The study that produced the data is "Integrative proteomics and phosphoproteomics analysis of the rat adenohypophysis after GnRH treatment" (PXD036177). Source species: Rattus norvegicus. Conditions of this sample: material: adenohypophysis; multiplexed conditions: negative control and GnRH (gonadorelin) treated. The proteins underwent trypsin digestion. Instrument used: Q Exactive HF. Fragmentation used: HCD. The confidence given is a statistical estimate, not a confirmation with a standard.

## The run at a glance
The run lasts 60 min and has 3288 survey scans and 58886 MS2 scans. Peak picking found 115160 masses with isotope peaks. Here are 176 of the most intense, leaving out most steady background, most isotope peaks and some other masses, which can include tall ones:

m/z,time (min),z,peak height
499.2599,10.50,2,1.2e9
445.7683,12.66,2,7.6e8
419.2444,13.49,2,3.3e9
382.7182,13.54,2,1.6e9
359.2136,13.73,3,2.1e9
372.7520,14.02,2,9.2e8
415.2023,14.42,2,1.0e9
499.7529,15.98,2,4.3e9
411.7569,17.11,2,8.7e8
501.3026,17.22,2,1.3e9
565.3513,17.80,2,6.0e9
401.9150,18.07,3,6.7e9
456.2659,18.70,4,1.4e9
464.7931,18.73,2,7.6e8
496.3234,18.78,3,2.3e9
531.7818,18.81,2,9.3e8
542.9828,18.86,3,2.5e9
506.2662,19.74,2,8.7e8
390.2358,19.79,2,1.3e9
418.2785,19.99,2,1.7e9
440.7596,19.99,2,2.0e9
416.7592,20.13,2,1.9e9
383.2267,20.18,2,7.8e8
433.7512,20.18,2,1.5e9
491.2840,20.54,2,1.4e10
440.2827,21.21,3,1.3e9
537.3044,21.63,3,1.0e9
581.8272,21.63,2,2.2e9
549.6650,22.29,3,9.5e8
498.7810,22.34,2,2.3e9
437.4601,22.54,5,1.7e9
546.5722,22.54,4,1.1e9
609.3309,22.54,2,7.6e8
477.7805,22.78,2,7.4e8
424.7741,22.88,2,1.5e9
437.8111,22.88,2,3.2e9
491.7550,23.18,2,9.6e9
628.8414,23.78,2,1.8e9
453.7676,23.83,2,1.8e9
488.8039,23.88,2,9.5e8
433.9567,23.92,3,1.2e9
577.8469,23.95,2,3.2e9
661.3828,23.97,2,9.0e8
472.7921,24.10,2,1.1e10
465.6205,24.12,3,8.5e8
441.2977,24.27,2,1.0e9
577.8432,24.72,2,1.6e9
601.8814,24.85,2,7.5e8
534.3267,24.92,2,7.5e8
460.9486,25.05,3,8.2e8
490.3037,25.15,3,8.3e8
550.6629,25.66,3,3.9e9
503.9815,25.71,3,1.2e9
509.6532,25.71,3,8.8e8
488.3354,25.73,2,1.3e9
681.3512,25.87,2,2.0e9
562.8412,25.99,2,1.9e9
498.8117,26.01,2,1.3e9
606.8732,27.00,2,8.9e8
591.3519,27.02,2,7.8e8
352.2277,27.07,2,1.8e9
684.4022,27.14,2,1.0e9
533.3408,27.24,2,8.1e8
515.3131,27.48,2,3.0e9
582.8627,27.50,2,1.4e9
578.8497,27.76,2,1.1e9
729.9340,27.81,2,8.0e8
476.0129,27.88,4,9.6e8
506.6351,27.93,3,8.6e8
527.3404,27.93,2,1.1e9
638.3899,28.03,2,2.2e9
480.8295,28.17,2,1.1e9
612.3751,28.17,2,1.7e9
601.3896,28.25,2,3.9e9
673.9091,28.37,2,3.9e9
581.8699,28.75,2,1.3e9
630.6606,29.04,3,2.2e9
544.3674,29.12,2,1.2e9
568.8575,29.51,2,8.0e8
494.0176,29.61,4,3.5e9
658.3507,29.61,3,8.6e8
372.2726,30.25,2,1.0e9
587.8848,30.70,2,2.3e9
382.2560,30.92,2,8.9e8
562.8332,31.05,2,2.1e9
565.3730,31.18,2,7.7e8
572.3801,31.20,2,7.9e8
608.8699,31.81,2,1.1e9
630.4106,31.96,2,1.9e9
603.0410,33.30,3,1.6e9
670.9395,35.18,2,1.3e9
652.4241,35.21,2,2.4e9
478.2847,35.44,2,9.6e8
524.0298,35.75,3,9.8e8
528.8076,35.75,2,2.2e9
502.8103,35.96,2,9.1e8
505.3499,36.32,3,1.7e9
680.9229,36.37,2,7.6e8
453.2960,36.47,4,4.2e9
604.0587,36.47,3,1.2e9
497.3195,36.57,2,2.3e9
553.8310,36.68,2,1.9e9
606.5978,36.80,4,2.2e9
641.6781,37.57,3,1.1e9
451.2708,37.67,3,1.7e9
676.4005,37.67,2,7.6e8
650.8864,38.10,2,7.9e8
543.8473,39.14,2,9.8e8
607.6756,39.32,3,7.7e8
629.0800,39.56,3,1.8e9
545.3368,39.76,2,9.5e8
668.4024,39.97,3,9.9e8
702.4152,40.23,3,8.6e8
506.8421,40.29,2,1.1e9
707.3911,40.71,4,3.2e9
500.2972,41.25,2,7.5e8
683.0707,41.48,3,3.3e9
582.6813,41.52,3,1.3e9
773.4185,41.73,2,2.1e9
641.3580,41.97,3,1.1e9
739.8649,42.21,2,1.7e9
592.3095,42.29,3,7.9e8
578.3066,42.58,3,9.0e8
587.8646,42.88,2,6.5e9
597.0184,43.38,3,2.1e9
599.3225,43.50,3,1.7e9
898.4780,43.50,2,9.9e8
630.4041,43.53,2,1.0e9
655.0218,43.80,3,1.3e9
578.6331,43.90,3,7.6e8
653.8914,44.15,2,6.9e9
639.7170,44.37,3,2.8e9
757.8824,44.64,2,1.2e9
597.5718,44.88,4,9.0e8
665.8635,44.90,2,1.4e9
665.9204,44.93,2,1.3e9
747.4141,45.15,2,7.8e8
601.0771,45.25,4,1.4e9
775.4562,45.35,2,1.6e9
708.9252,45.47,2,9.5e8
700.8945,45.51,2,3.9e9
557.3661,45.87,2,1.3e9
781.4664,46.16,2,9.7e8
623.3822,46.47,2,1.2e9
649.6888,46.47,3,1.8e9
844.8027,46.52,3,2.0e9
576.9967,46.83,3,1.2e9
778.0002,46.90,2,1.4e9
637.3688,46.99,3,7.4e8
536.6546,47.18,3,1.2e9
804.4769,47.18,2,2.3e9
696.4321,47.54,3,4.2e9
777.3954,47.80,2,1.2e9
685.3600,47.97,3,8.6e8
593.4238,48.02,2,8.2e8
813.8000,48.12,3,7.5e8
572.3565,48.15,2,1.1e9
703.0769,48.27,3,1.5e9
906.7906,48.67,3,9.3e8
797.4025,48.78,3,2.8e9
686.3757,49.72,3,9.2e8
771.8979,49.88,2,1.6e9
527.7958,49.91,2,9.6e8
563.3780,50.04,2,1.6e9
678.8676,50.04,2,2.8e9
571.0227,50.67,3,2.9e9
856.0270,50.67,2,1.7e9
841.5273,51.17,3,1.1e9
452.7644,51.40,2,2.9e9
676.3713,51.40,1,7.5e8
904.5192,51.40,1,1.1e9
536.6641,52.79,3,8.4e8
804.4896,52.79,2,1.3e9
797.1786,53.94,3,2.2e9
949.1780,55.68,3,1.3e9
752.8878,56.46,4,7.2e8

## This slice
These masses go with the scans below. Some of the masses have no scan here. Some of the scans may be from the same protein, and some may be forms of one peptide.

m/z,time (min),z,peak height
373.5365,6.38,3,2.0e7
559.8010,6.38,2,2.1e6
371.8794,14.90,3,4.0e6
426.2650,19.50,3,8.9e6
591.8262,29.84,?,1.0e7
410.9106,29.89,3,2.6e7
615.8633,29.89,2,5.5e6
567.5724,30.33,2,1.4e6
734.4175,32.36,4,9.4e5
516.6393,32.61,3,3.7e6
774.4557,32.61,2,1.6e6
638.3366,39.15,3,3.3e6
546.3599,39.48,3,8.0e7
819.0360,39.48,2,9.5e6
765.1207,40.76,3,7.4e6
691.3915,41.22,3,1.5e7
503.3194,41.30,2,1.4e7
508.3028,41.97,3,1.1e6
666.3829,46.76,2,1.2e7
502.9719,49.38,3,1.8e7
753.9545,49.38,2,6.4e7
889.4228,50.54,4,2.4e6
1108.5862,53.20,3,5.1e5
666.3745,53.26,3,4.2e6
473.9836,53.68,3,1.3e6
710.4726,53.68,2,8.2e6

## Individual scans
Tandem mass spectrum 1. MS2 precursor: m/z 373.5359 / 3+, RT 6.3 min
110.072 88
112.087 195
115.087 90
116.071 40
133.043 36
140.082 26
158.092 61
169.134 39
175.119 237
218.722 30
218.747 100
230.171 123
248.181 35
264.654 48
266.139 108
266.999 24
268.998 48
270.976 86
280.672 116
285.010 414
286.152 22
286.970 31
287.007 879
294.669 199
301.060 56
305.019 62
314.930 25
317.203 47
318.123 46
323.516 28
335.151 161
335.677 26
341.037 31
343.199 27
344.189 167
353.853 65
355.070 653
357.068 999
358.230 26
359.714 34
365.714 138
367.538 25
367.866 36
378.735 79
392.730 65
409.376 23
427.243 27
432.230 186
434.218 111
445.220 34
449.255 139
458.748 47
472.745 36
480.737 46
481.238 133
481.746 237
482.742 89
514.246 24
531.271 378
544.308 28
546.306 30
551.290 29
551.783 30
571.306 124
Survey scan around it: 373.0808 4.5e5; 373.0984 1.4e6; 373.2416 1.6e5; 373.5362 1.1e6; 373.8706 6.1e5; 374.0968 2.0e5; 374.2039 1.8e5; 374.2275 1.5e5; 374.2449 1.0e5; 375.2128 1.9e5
Hits:
- (tmt)-SDRPVC(cam)R [0.99]
Protein: Proline-rich protein 3 (Prr3, Q6MG07)
Ion assignments:
| m/z | ion |
|---|---|
| 112.09 | immonium R-NH3 |
| 133.04 | immonium C(cam) |
| 158.09 | y1-NH3 |
| 175.12 | y1 |
| 230.17 | whole tag |
| 266.14 | y4 2+ |
| 294.67 | b3 2+ |
| 317.20 | b1 |
| 318.12 | y2-NH3 |
| 335.15 | y2 |
| 335.68 | y5-NH3 2+ |
| 343.20 | b4 2+ |
| 344.19 | y5 2+ |
| 392.73 | b5 2+ |
| 432.23 | b2 |
| 434.22 | y3 |
| 472.75 | b6 2+ |
| 514.25 | y4-NH3 |
| 531.27 | y4 |
| 571.31 | b3-NH3 |

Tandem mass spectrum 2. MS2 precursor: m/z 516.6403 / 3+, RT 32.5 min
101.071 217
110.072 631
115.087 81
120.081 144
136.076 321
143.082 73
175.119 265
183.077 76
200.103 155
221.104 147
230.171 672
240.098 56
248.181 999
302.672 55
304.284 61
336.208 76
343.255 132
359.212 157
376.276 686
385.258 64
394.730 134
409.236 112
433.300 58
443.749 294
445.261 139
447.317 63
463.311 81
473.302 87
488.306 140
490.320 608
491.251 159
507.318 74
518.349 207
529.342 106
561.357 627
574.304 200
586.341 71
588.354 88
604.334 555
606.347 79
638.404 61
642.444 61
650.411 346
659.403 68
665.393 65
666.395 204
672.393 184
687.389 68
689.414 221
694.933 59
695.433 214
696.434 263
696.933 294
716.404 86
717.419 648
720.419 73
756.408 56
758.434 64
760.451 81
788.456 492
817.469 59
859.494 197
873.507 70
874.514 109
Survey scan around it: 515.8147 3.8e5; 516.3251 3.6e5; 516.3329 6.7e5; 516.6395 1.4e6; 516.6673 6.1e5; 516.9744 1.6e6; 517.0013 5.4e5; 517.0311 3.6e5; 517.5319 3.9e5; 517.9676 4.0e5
Hits:
- (tmt)-C(cam)TLLAAQANK(tmt) [0.99]
Protein: Ankyrin repeat and FYVE domain containing 1 (Ankfy1, A0A8I5Y6Q8)
Ion assignments:
| m/z | ion |
|---|---|
| 101.07 | immonium Q |
| 230.17 | whole tag |
| 376.28 | y1 |
| 490.32 | y2 |
| 491.25 | b2 |
| 561.36 | y3 |
| 604.33 | b3 |
| 672.39 | y4-NH3 |
| 689.41 | y4 |
| 717.42 | b4 |
| 760.45 | y5 |
| 788.46 | b5 |
| 859.49 | b6 |

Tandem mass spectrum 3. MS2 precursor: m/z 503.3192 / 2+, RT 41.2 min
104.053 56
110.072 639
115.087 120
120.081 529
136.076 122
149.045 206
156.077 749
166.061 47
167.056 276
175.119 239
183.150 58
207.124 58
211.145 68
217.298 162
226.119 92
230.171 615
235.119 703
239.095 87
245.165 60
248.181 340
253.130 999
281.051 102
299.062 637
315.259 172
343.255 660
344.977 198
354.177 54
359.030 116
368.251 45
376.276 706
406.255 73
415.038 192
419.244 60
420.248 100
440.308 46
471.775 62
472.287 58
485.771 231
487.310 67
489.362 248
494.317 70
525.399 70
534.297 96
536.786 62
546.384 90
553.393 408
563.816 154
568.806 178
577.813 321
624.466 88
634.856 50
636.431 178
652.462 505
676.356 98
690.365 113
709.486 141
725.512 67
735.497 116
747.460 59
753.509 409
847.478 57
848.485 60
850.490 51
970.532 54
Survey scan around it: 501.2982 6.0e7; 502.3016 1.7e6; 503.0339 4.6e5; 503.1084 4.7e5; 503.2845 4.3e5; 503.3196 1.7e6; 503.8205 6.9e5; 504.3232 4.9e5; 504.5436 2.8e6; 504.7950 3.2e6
Hits:
- (tmt)-LPLVTPH [0.99]
Protein: 26S proteasome regulatory subunit 4 (Psmc1, P62193)
Ion assignments:
| m/z | ion |
|---|---|
| 110.07 | immonium H |
| 156.08 | y1 |
| 230.17 | whole tag |
| 235.12 | y2-H2O |
| 253.13 | y2 |
| 315.26 | a1 |
| 343.26 | b1 |
| 354.18 | y3 |
| 440.31 | b2 |
| 494.32 | prec-H2O 2+ |
| 525.40 | a3 |
| 553.39 | b3 |
| 624.47 | a4 |
| 652.46 | b4 |
| 725.51 | a5 |
| 735.50 | b5-H2O |
| 753.51 | b5 |

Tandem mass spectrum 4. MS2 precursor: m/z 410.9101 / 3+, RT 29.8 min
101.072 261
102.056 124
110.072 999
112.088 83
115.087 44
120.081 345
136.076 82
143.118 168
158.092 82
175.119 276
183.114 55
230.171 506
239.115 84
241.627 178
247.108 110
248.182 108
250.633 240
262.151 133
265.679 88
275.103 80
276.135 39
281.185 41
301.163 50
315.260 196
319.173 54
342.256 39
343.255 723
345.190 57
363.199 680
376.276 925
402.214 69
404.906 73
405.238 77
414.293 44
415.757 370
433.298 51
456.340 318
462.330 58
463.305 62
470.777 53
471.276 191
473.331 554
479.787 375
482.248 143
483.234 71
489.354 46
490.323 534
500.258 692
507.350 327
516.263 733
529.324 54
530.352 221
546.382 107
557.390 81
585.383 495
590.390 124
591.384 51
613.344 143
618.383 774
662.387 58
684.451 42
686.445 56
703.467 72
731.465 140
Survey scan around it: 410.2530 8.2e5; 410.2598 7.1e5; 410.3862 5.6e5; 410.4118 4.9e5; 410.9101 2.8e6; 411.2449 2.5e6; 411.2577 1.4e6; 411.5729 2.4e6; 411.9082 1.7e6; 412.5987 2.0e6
Hits:
- (tmt)-IFQIHTSR [0.99]
Protein: 26S proteasome regulatory subunit 4 (Psmc1, P62193)
Ion assignments:
| m/z | ion |
|---|---|
| 101.07 | immonium Q |
| 110.07 | immonium H |
| 112.09 | immonium R-NH3 |
| 120.08 | immonium F |
| 158.09 | y1-NH3 |
| 175.12 | y1 |
| 230.17 | whole tag |
| 239.12 | internal HT |
| 241.63 | y4-H2O 2+ |
| 250.63 | y4 2+ |
| 262.15 | y2 |
| 276.14 | internal FQ |
| 315.26 | a1 |
| 343.26 | b1 |
| 345.19 | y3-H2O |
| 363.20 | y3 |
| 404.91 | prec-H2O 3+ |
| 405.24 | prec-NH3 3+ |
| 462.33 | a2 |
| 482.25 | y4-H2O |
| 483.23 | y4-NH3 |
| 490.32 | b2 |
| 500.26 | y4 |
| 590.39 | a3 |
| 613.34 | y5 |
| 618.38 | b3 |
| 703.47 | a4 |
| 731.47 | b4 |

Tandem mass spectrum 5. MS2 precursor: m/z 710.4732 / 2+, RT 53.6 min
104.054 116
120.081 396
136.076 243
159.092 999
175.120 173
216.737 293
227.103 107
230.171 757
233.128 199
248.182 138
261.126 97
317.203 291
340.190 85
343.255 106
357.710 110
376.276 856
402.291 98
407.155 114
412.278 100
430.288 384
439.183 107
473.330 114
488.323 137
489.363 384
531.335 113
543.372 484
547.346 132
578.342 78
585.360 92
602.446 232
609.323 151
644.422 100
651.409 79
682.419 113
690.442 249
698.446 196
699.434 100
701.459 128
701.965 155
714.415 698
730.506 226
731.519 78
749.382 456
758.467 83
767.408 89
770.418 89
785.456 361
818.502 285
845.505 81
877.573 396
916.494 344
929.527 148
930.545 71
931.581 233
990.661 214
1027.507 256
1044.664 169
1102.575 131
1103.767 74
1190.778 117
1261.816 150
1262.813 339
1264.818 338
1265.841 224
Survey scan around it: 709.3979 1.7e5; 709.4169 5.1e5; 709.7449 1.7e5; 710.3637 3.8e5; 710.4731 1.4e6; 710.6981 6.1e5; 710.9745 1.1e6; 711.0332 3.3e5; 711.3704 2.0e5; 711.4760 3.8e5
Hits:
- (tmt)-SLLFQLLK(tmt) [0.99]
Protein: Cyclin-dependent kinase 5 (Cdk5, Q03114)
Ion assignments:
| m/z | ion |
|---|---|
| 120.08 | immonium F |
| 230.17 | whole tag |
| 317.20 | b1 |
| 376.28 | y1 |
| 402.29 | a2 |
| 412.28 | b2-H2O |
| 430.29 | b2 |
| 489.36 | y2 |
| 543.37 | b3 |
| 602.45 | y3 |
| 690.44 | b4 |
| 701.97 | prec-NH3 2+ |
| 730.51 | y4 |
| 818.50 | b5 |
| 877.57 | y5 |
| 931.58 | b6 |
| 990.66 | y6 |
| 1044.66 | b7 |

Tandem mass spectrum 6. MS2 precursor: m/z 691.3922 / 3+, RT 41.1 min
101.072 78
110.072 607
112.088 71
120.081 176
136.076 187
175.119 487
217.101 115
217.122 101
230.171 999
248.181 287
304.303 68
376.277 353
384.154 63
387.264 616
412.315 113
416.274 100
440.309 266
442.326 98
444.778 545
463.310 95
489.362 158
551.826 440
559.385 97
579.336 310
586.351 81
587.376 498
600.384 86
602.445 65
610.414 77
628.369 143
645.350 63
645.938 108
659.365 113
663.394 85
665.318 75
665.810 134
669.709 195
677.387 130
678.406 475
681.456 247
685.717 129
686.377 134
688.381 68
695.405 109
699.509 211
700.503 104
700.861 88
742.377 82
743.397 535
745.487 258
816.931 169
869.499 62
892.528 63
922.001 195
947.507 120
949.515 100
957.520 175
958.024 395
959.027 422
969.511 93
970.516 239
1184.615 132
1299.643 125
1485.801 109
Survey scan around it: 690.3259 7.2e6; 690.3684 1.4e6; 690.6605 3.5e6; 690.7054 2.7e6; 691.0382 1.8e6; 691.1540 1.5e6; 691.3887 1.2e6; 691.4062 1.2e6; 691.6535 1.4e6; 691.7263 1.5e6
Hits:
- (tmt)-PLFPGNDVDDQLK(tmt)R [0.70]
Protein: Cyclin-dependent kinase 5 (Cdk5, Q03114), if the peptide is right
Ion assignments:
| m/z | ion |
|---|---|
| 101.07 | immonium Q |
| 112.09 | immonium R-NH3 |
| 120.08 | immonium F |
| 175.12 | y1 |
| 230.17 | whole tag |
| 384.15 | internal PGND |
| 387.26 | y4 2+ |
| 412.32 | a2 |
| 440.31 | b2 |
| 444.78 | y5 2+ |
| 551.83 | y7 2+ |
| 559.39 | a3 |
| 587.38 | b3 |
| 685.72 | prec-NH3 3+ |
| 743.40 | y11 2+ |
| 816.93 | y12 2+ |
| 970.52 | b7 |
| 1184.62 | b9 |
| 1299.64 | b10 |

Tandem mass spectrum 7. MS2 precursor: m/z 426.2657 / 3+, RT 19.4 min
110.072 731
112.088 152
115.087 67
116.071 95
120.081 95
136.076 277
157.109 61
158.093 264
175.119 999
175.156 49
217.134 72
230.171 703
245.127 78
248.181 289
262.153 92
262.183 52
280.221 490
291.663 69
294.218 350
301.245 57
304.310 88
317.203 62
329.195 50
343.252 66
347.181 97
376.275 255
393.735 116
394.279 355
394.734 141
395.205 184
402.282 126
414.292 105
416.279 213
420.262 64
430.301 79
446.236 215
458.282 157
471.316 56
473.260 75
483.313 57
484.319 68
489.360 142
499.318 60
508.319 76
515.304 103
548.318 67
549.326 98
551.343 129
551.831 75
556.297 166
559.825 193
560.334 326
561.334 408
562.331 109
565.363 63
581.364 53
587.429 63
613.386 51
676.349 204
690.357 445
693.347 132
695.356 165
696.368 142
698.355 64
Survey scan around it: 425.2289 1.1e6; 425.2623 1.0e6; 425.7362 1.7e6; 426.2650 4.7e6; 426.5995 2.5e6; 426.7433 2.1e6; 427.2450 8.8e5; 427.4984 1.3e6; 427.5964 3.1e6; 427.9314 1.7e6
Hits:
- (tmt)-K(tmt)PFPSSR [0.85]
Protein: Serpin family A member 4 (Serpina4, A0ABK0LIE8)
Ion assignments:
| m/z | ion |
|---|---|
| 112.09 | immonium R-NH3 |
| 120.08 | immonium F |
| 157.11 | y1-H2O |
| 158.09 | y1-NH3 |
| 175.12 | y1 |
| 230.17 | whole tag |
| 245.13 | y2-NH3 |
| 262.15 | y2 |
| 294.22 | b1 2+ |
| 416.28 | b3 2+ |
| 420.26 | prec-H2O 3+ |
| 446.24 | y4 |
| 499.32 | b5-H2O 2+ |
| 508.32 | b5 2+ |
| 587.43 | b1 |
| 690.36 | y6 |

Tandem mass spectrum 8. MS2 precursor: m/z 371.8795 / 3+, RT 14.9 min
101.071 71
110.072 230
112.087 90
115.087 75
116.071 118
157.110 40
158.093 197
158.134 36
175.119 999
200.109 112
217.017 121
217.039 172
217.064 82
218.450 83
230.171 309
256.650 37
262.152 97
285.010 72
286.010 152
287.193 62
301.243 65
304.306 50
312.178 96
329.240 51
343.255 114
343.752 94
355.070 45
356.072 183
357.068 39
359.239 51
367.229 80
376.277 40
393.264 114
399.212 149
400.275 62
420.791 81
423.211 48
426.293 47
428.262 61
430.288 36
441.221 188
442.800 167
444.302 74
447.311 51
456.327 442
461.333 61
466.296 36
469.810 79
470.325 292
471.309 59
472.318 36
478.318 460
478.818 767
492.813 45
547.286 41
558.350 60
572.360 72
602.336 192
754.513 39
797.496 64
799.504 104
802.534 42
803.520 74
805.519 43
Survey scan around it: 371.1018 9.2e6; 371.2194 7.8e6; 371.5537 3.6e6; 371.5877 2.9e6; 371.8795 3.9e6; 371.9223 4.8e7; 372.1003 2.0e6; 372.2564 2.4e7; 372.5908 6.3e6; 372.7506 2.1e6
Hits:
- (tmt)-GLSDIHSR [0.99]
Protein: Abasic site processing protein HMCES (Hmces, Q5XIJ1)
Ion assignments:
| m/z | ion |
|---|---|
| 110.07 | immonium H |
| 112.09 | immonium R-NH3 |
| 157.11 | y1-H2O |
| 158.09 | y1-NH3 |
| 175.12 | y1 |
| 200.11 | y3 2+ |
| 230.17 | whole tag |
| 256.65 | y4 2+ |
| 262.15 | y2 |
| 287.19 | b1 |
| 399.21 | y3 |
| 400.28 | b2 |
| 602.34 | b4 |

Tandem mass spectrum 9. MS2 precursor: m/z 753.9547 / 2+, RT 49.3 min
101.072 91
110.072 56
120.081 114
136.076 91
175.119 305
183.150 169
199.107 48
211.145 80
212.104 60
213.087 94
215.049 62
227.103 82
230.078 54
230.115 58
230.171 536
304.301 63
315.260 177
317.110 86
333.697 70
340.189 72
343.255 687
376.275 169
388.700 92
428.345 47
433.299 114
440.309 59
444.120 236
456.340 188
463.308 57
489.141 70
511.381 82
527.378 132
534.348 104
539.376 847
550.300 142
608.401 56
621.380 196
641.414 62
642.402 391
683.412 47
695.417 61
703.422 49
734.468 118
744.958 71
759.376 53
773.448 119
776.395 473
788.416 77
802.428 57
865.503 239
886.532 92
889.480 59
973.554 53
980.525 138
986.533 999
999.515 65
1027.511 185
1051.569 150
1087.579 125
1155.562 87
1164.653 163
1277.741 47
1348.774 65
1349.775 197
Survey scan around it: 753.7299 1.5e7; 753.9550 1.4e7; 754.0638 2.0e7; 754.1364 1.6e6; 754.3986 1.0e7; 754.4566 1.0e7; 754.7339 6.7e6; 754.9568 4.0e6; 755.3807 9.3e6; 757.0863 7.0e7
Hits:
- (tmt)-LLADMLSTGK(tmt) [0.99]
Protein: Carboxylesterase 1C (Ces1c, P10959)
Ion assignments:
| m/z | ion |
|---|---|
| 230.17 | whole tag |
| 315.26 | a1 |
| 343.26 | b1 |
| 376.28 | y1 |
| 428.35 | a2 |
| 433.30 | y2 |
| 456.34 | b2 |
| 527.38 | b3 |
| 534.35 | y3 |
| 621.38 | y4 |
| 642.40 | b4 |
| 734.47 | y5 |
| 744.96 | prec-H2O 2+ |
| 773.45 | b5 |
| 865.50 | y6 |
| 886.53 | b6 |
| 973.55 | b7 |
| 980.53 | y7 |
| 1051.57 | y8 |
| 1164.65 | y9 |

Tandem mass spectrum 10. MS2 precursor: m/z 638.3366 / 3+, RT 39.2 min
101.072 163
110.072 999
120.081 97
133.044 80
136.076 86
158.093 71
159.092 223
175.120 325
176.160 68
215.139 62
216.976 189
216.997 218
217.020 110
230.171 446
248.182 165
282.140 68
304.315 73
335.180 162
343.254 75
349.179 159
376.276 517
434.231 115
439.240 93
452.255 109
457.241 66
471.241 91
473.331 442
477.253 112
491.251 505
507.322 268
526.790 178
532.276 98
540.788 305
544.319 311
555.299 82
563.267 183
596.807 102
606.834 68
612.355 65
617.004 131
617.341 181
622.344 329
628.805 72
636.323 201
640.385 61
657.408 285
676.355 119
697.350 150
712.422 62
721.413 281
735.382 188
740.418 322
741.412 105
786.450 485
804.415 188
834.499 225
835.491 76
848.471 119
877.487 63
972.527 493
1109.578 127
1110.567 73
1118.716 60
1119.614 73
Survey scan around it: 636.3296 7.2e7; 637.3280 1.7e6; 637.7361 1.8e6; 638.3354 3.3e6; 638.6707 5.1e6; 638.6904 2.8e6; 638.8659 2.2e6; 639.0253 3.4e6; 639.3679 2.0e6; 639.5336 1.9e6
Hits:
- (tmt)-EGM(ox)LQHWELGQALR [0.99]
Protein: Lysosomal acid phosphatase (Acp2, P20611)
Ion assignments:
| m/z | ion |
|---|---|
| 101.07 | immonium Q |
| 110.07 | immonium H |
| 158.09 | y1-NH3 |
| 159.09 | immonium W |
| 175.12 | y1 |
| 230.17 | whole tag |
| 471.24 | b6 2+ |
| 544.32 | y5 |
| 555.30 | y9 2+ |
| 563.27 | b3 |
| 612.36 | b4-CH4SO |
| 617.00 | prec-CH4SO 3+ |
| 617.34 | prec-CH4SO 3+ M+1 |
| 628.81 | b8 2+ |
| 640.39 | y6-NH3 |
| 657.41 | y6 |
| 676.36 | b4 |
| 740.42 | b5-CH4SO |
| 786.45 | y7 |
| 804.42 | b5 |
| 972.53 | y8 |
| 1109.58 | y9 |
Probable co-eluting peptide: (tmt)-ENSHLGNVLVDMK(tmt)/3 at m/z 638.69, with y1 376.28, y2 507.32, y3 622.34, b4 697.35, y4 721.41, y5 834.50

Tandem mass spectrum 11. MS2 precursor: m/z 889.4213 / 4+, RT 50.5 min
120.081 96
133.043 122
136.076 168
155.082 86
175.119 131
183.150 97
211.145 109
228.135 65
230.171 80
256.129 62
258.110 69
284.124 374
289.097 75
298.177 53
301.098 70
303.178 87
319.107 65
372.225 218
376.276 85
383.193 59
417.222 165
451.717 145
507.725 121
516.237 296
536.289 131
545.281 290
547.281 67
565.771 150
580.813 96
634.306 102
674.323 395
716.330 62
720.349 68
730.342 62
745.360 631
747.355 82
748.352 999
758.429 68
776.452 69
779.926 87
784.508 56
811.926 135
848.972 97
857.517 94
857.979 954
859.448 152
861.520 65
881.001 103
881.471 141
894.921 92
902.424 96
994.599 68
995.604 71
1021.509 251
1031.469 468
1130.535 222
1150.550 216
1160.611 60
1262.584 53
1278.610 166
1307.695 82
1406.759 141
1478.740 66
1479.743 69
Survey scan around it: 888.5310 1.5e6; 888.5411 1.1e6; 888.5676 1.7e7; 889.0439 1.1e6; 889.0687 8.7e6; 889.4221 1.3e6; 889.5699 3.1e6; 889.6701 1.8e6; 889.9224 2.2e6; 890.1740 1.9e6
Hits:
- (tmt)-GEMSNPGEVC(cam)SALNLC(cam)QSLQEYLAEQNQR [0.99]
Protein: Prosaposin (Psap, P10960)
Ion assignments:
| m/z | ion |
|---|---|
| 133.04 | immonium C(cam) |
| 136.08 | immonium Y |
| 155.08 | internal PG |
| 175.12 | y1 |
| 228.14 | internal LN |
| 230.17 | whole tag |
| 258.11 | internal QE |
| 284.12 | internal PGE |
| 289.10 | internal C(cam)Q |
| 301.10 | internal C(cam)SA-H2O |
| 303.18 | y2 |
| 319.11 | internal C(cam)SA |
| 383.19 | internal PGEV |
| 417.22 | y3 |
| 545.28 | y4 |
| 547.28 | b3 |
| 634.31 | b4 |
| 674.32 | y5 |
| 730.34 | b5-H2O |
| 745.36 | y6 |
| 748.35 | b5 |
| 902.42 | b7 |
| 1021.51 | y8 |
| 1031.47 | b8 |
| 1130.54 | b9 |
| 1150.55 | y9 |
| 1278.61 | y10 |

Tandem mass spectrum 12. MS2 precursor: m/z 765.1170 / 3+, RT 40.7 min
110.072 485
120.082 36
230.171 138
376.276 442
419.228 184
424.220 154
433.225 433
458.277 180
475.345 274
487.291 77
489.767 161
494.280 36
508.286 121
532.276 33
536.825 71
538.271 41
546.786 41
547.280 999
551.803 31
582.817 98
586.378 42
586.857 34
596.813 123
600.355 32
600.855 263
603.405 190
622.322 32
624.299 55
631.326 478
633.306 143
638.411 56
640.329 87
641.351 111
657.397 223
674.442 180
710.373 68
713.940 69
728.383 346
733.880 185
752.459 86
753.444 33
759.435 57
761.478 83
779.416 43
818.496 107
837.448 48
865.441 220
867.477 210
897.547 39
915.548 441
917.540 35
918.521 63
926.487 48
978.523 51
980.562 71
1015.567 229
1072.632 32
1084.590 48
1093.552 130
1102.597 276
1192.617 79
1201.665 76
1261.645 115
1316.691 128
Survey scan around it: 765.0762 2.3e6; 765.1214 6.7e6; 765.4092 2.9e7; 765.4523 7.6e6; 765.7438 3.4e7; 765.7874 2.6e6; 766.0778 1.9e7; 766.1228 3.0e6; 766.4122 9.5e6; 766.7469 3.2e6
Hits:
- (tmt)-DK(tmt)EAAVQLIN(deam)NYVK(tmt) [0.70]
- (tmt)-DK(tmt)EAAVQLINN(deam)YVK(tmt) [0.30]
The fragments leave the site open.
Protein: Serpin family A member 4 (Serpina4, A0ABK0LIE8)
Ion assignments under the best match:
| m/z | ion |
|---|---|
| 230.17 | whole tag |
| 376.28 | y1 |
| 475.35 | y2 |
| 487.29 | b5 2+ |
| 536.83 | b6 2+ |
| 600.86 | b7 2+ |
| 638.41 | y3 |
| 657.40 | b8 2+ |
| 713.94 | b9 2+ |
| 752.46 | y4 |
| 867.48 | y5 |
| 980.56 | y6 |

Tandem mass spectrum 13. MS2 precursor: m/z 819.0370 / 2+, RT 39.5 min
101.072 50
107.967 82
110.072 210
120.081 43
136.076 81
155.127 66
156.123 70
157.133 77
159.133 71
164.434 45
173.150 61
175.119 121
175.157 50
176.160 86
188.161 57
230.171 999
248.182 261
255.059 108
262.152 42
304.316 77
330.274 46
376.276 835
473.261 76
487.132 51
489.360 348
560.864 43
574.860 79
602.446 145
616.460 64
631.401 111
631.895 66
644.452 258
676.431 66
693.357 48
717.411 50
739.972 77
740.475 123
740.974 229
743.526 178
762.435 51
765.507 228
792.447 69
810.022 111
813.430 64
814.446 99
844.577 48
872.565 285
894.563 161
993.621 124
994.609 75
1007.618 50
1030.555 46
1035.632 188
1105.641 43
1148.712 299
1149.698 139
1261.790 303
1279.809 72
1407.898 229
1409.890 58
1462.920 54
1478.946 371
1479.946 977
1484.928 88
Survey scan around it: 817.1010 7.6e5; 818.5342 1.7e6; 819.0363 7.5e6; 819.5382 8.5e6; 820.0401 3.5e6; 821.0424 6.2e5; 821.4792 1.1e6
Hits:
- (tmt)-GK(tmt)VEYLLK(tmt) [0.99]
Protein: Chromobox 1 (Cbx1, A0A8I5ZM96)
Ion assignments:
| m/z | ion |
|---|---|
| 136.08 | immonium Y |
| 230.17 | whole tag |
| 376.28 | y1 |
| 489.36 | y2 |
| 574.86 | b6 2+ |
| 602.45 | y3 |
| 616.46 | a2 |
| 631.40 | b7 2+ |
| 644.45 | b2 |
| 743.53 | b3 |
| 765.51 | y4 |
| 810.02 | prec-H2O 2+ |
| 872.57 | b4 |
| 894.56 | y5 |
| 993.62 | y6 |
| 1035.63 | b5 |
| 1148.71 | b6 |
| 1261.79 | b7 |

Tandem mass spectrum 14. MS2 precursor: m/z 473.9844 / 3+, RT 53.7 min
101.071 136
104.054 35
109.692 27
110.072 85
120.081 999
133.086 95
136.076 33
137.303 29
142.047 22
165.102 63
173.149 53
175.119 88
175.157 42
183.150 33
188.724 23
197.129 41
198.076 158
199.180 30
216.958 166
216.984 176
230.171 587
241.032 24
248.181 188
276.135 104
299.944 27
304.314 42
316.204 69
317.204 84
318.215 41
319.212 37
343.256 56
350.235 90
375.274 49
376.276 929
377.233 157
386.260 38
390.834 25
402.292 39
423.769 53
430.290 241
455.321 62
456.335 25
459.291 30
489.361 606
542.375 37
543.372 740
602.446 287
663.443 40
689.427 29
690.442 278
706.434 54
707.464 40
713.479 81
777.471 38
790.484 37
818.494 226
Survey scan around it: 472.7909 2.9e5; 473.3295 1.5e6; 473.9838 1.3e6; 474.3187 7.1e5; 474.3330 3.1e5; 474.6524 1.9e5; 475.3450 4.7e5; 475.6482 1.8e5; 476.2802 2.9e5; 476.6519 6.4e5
The same neutral mass as scan 5, at another charge and at about the same time. Recurring here: scan 5's b1, b2, b3, b4, b5, y1, y2 and y3.
Hits:
- (tmt)-SLLFQLLK(tmt) [0.99]
Protein: Cyclin-dependent kinase 5 (Cdk5, Q03114)
Ion assignments:
| m/z | ion |
|---|---|
| 101.07 | immonium Q |
| 120.08 | immonium F |
| 230.17 | whole tag |
| 276.14 | internal FQ |
| 317.20 | b1 |
| 376.28 | y1 |
| 402.29 | a2 |
| 430.29 | b2 |
| 489.36 | y2 |
| 543.37 | b3 |
| 602.45 | y3 |
| 690.44 | b4 |
| 713.48 | y4-NH3 |
| 818.49 | b5 |

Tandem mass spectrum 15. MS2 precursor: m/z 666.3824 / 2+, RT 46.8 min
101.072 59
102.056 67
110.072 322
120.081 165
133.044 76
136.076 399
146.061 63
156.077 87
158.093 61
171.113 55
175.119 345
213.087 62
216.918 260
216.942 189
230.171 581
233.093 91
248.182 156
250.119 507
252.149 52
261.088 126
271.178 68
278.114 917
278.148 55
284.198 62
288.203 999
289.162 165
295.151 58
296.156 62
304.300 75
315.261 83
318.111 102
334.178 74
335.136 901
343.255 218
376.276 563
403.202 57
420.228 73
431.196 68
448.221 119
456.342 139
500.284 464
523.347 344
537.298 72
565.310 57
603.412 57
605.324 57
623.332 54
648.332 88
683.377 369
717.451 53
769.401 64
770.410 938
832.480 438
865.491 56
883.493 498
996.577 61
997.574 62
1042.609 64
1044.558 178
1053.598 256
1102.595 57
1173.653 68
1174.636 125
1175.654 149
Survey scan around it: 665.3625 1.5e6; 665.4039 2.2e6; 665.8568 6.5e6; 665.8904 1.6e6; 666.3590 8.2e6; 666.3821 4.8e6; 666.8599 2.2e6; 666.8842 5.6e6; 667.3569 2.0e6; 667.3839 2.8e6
Hits:
- (tmt)-LLFNDPDLR [0.99]
Protein: Ribonuclease 3 (Drosha, E9PTR3)
Ion assignments:
| m/z | ion |
|---|---|
| 120.08 | immonium F |
| 158.09 | y1-NH3 |
| 175.12 | y1 |
| 230.17 | whole tag |
| 271.18 | y2-NH3 |
| 288.20 | y2 |
| 315.26 | a1 |
| 343.26 | b1 |
| 456.34 | b2 |
| 500.28 | y4 |
| 603.41 | b3 |
| 717.45 | b4 |
| 832.48 | b5 |
| 1044.56 | b7 |

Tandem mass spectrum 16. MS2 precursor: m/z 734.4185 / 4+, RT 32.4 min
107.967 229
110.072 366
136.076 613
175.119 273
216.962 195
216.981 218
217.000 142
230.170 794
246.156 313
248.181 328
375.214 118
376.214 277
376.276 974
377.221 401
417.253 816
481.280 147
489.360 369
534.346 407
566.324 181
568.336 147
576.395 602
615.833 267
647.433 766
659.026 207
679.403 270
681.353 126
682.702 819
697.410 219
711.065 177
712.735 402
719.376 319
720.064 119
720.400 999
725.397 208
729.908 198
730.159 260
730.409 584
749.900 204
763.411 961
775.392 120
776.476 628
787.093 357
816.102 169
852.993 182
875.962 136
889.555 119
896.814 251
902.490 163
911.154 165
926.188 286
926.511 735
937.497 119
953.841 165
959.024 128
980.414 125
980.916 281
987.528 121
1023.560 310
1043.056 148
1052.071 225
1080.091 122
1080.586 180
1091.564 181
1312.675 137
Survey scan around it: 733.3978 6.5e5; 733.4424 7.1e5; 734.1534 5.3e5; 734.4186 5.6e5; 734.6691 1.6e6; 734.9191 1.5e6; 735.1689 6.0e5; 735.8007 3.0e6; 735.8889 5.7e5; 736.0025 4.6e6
Hits:
- (tmt)-MK(tmt)DQGPDK(tmt)ENSGAIEASLK(tmt) [0.99]
Protein: Vir like m6A methyltransferase associated (Virma, D3ZKC9)
Ion assignments:
| m/z | ion |
|---|---|
| 230.17 | whole tag |
| 376.28 | y1 |
| 417.25 | b3 2+ |
| 481.28 | b4 2+ |
| 489.36 | y2 |
| 576.40 | y3 |
| 615.83 | b7 2+ |
| 647.43 | y4 |
| 659.03 | b12 3+ |
| 682.70 | b13 3+ |
| 720.40 | b14 3+ |
| 729.91 | prec-H2O 4+ |
| 730.16 | prec-NH3 4+ |
| 730.41 | prec-NH3 4+ M+1 |
| 763.41 | b15 3+ |
| 776.48 | y5 |
| 787.09 | b16 3+ |
| 816.10 | b17 3+ |
| 852.99 | y12 2+ |
| 889.56 | y6 |
| 1023.56 | b13 2+ |
| 1043.06 | y16-NH3 2+ |
| 1080.09 | b14 2+ |
| 1080.59 | b14 2+ M+1 |

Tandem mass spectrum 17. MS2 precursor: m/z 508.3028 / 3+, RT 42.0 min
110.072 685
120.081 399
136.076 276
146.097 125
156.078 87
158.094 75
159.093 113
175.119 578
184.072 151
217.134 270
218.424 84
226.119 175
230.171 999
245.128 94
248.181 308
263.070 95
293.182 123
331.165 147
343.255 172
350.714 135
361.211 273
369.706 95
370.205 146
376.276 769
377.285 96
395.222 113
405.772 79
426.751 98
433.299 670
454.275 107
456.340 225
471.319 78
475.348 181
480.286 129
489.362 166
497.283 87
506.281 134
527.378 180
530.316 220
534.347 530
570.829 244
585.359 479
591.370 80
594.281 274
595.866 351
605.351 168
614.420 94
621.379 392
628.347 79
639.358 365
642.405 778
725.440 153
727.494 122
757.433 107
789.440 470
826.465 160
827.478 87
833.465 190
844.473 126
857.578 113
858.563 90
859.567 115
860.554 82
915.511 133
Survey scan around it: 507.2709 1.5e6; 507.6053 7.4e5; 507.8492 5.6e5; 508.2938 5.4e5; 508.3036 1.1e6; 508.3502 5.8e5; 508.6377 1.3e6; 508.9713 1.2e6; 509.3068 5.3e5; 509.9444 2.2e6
Against scan 9, this peptide measures about 15.99 Da heavier. The peaks in common include scan 9's b1, b2, b3, b4, y1, y2, y3 and y4. Shifted by that mass: that scan's b5 to 789.44.
Hits:
- (tmt)-LLADM(ox)LSTGK(tmt) [0.99]
Protein: Carboxylesterase 1C (Ces1c, P10959)
Ion assignments:
| m/z | ion |
|---|---|
| 230.17 | whole tag |
| 343.26 | b1 |
| 376.28 | y1 |
| 433.30 | y2 |
| 456.34 | b2 |
| 527.38 | b3 |
| 534.35 | y3 |
| 621.38 | y4 |
| 642.41 | b4 |
| 725.44 | b5-CH4SO |
| 789.44 | b5 |

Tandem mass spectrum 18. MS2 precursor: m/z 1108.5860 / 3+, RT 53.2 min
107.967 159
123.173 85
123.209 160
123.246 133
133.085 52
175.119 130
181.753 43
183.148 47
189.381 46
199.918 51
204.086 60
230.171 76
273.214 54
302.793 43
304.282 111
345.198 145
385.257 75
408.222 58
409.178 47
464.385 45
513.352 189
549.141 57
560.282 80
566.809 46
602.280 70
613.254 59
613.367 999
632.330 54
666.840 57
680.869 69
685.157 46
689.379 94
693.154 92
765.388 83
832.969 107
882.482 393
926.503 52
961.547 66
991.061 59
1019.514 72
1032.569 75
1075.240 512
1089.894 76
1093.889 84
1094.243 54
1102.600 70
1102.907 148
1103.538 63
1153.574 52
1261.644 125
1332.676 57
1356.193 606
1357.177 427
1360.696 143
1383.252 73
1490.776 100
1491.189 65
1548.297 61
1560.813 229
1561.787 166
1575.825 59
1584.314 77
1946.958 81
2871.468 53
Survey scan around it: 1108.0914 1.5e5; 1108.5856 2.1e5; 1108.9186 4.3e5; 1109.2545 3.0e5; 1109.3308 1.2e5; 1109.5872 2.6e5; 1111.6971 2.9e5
Hits: no confident match

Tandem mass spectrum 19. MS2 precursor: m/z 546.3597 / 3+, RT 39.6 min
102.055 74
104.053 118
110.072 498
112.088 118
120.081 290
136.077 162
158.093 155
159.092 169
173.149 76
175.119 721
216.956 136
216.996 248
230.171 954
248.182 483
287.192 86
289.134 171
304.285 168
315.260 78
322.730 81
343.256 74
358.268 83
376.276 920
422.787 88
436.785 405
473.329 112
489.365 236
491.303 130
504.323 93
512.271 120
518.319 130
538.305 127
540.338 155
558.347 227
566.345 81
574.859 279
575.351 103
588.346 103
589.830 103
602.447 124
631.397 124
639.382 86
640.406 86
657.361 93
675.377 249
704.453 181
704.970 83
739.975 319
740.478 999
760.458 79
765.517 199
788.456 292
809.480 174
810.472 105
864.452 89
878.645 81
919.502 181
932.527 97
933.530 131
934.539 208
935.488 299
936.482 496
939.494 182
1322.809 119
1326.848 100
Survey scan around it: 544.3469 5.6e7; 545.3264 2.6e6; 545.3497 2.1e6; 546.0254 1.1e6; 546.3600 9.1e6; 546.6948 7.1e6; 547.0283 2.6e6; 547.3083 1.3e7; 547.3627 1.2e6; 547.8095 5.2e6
The same neutral mass as scan 13, at another charge and at about the same time. The peaks in common include that scan's b6 2+, b7 2+, y1, y2, y3 and y4.
Hits:
- (tmt)-GK(tmt)VEYLLK(tmt) [0.99]
Protein: Chromobox 1 (Cbx1, A0A8I5ZM96)
Ion assignments:
| m/z | ion |
|---|---|
| 102.06 | immonium E |
| 136.08 | immonium Y |
| 230.17 | whole tag |
| 287.19 | b1 |
| 322.73 | b2 2+ |
| 358.27 | y1-H2O |
| 376.28 | y1 |
| 436.79 | b4 2+ |
| 489.37 | y2 |
| 518.32 | b5 2+ |
| 566.35 | b6-NH3 2+ |
| 574.86 | b6 2+ |
| 602.45 | y3 |
| 631.40 | b7 2+ |
| 765.52 | y4 |

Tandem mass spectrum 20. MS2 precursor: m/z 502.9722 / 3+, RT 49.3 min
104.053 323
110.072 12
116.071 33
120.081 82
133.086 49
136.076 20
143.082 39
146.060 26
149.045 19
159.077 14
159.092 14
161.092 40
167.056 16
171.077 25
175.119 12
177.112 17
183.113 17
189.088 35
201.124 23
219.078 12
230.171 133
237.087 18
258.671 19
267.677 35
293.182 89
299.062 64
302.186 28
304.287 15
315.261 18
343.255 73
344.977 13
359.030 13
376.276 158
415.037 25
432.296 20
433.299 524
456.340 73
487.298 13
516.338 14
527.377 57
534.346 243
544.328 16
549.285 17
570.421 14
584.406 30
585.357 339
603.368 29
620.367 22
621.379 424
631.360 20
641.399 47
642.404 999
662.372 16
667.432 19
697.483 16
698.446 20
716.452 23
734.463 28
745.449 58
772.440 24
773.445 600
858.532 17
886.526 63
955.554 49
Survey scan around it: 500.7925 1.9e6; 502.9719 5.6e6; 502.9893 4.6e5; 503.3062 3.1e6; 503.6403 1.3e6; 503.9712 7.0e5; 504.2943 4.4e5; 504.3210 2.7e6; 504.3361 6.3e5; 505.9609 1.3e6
The same neutral mass as scan 9, at another charge and at about the same time. Recurring here: scan 9's b4, b5, b6, y1, y2, y3, y4 and y5.
Hits:
- (tmt)-LLADMLSTGK(tmt) [0.99]
Protein: Carboxylesterase 1C (Ces1c, P10959)
Ion assignments:
| m/z | ion |
|---|---|
| 104.05 | immonium M |
| 159.08 | internal TG |
| 161.09 | internal ST-CO |
| 171.08 | internal ST-H2O |
| 183.11 | internal LS-H2O |
| 189.09 | internal ST |
| 201.12 | internal LS |
| 230.17 | whole tag |
| 258.67 | y3-H2O 2+ |
| 267.68 | y3 2+ |
| 302.19 | y4-H2O 2+ |
| 315.26 | a1 |
| 343.26 | b1 |
| 376.28 | y1 |
| 433.30 | y2 |
| 456.34 | b2 |
| 516.34 | y3-H2O |
| 527.38 | b3 |
| 534.35 | y3 |
| 603.37 | y4-H2O |
| 621.38 | y4 |
| 642.40 | b4 |
| 716.45 | y5-H2O |
| 734.46 | y5 |
| 745.45 | a5 |
| 773.45 | b5 |
| 858.53 | a6 |
| 886.53 | b6 |
| 955.55 | b7-H2O |

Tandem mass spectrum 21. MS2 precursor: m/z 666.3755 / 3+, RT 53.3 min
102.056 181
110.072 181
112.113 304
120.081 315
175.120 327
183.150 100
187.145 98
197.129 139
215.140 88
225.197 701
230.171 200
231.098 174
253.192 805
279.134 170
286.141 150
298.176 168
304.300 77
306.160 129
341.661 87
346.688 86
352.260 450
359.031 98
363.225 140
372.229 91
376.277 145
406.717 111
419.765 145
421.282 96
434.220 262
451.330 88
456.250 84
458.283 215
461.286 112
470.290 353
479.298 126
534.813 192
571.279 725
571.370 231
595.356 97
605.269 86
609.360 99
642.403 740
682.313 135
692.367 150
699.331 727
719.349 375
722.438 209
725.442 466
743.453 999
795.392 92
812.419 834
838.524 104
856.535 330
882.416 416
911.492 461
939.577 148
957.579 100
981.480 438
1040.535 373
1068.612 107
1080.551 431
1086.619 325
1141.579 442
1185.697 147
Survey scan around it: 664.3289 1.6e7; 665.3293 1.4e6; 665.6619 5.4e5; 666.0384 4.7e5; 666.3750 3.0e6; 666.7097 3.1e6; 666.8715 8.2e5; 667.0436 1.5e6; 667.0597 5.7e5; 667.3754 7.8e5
Hits:
- (tmt)-LDLATLTEVLQHQMR [0.99]
Protein: Arylamine N-acetyltransferase 1 (Nat1, P50297)
Ion assignments:
| m/z | ion |
|---|---|
| 102.06 | immonium E |
| 110.07 | immonium H |
| 175.12 | y1 |
| 187.15 | internal TL-CO |
| 197.13 | internal TL-H2O |
| 215.14 | internal TL |
| 230.17 | whole tag |
| 231.10 | internal TE |
| 286.14 | y4 2+ |
| 306.16 | y2 |
| 341.66 | y5-NH3 2+ |
| 406.72 | y6 2+ |
| 434.22 | y3 |
| 456.25 | y7 2+ |
| 458.28 | b2 |
| 571.28 | y4 |
| 571.37 | b3 |
| 642.40 | b4 |
| 682.31 | y5-NH3 |
| 699.33 | y5 |
| 725.44 | b5-H2O |
| 743.45 | b5 |
| 795.39 | y6-NH3 |
| 812.42 | y6 |
| 838.52 | b6-H2O |
| 856.54 | b6 |
| 911.49 | y7 |
| 939.58 | b7-H2O |
| 957.58 | b7 |
| 1040.54 | y8 |
| 1068.61 | b8-H2O |
| 1086.62 | b8 |
| 1141.58 | y9 |
| 1185.70 | b9 |

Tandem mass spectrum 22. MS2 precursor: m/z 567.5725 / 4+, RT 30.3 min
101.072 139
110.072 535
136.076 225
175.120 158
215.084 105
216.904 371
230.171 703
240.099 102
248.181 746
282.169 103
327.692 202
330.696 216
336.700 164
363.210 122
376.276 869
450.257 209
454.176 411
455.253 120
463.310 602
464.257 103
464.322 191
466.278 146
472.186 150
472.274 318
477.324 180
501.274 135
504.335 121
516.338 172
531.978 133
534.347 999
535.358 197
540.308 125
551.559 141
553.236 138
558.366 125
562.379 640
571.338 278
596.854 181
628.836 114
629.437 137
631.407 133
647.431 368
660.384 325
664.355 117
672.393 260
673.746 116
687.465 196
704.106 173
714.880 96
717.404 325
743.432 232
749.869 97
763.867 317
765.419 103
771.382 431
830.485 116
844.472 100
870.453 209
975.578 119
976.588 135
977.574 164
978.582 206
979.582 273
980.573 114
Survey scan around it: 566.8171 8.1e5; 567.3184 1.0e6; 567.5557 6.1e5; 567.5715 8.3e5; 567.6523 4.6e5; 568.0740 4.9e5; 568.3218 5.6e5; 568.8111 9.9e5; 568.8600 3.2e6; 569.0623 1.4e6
Hits: unknown

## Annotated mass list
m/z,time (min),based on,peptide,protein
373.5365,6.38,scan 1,(tmt)-SDRPVC(cam)R,Prr3
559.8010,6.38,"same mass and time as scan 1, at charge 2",(tmt)-SDRPVC(cam)R,Prr3
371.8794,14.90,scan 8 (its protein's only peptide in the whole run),(tmt)-GLSDIHSR,Hmces (rests on one peptide)
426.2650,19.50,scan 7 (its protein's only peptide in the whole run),(tmt)-K(tmt)PFPSSR,Serpina4 (rests on one peptide)
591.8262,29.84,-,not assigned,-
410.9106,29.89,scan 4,(tmt)-IFQIHTSR,Psmc1
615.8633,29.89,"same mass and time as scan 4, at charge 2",(tmt)-IFQIHTSR,Psmc1
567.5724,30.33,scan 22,not assigned,-
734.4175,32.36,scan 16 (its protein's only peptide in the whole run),(tmt)-MK(tmt)DQGPDK(tmt)ENSGAIEASLK(tmt),Virma (rests on one peptide)
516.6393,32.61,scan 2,(tmt)-C(cam)TLLAAQANK(tmt),Ankfy1
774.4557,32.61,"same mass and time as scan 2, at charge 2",(tmt)-C(cam)TLLAAQANK(tmt),Ankfy1
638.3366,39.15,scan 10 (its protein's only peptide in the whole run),(tmt)-EGM(ox)LQHWELGQALR,Acp2 (rests on one peptide)
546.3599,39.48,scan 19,(tmt)-GK(tmt)VEYLLK(tmt),Cbx1
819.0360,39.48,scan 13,(tmt)-GK(tmt)VEYLLK(tmt),Cbx1
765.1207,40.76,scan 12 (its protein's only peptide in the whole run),(tmt)-DK(tmt)EAAVQLIN(deam)NYVK(tmt) (site uncertain),Serpina4 (rests on one peptide)
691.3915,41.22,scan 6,(tmt)-PLFPGNDVDDQLK(tmt)R (uncertain),"Cdk5, if the peptide is right"
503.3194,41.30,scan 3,(tmt)-LPLVTPH,Psmc1
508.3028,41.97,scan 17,(tmt)-LLADM(ox)LSTGK(tmt),Ces1c
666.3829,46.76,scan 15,(tmt)-LLFNDPDLR,Drosha
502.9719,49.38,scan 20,(tmt)-LLADMLSTGK(tmt),Ces1c
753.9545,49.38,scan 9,(tmt)-LLADMLSTGK(tmt),Ces1c
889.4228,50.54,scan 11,(tmt)-GEMSNPGEVC(cam)SALNLC(cam)QSLQEYLAEQNQR,Psap
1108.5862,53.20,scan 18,not assigned,-
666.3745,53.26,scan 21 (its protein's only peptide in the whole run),(tmt)-LDLATLTEVLQHQMR,Nat1 (rests on one peptide)
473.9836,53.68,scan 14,(tmt)-SLLFQLLK(tmt),Cdk5
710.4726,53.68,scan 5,(tmt)-SLLFQLLK(tmt),Cdk5

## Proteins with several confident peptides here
- Scans 3 and 4: 2 peptides of 26S proteasome regulatory subunit 4 (Psmc1, P62193). These scans cover residues 49-55 and 364-371 of its 440 residues.
- Scans 7 and 12: 2 peptides of Serpin family A member 4 (Serpina4, A0ABK0LIE8). These scans cover residues 201-214 and 248-254 of its 453 residues.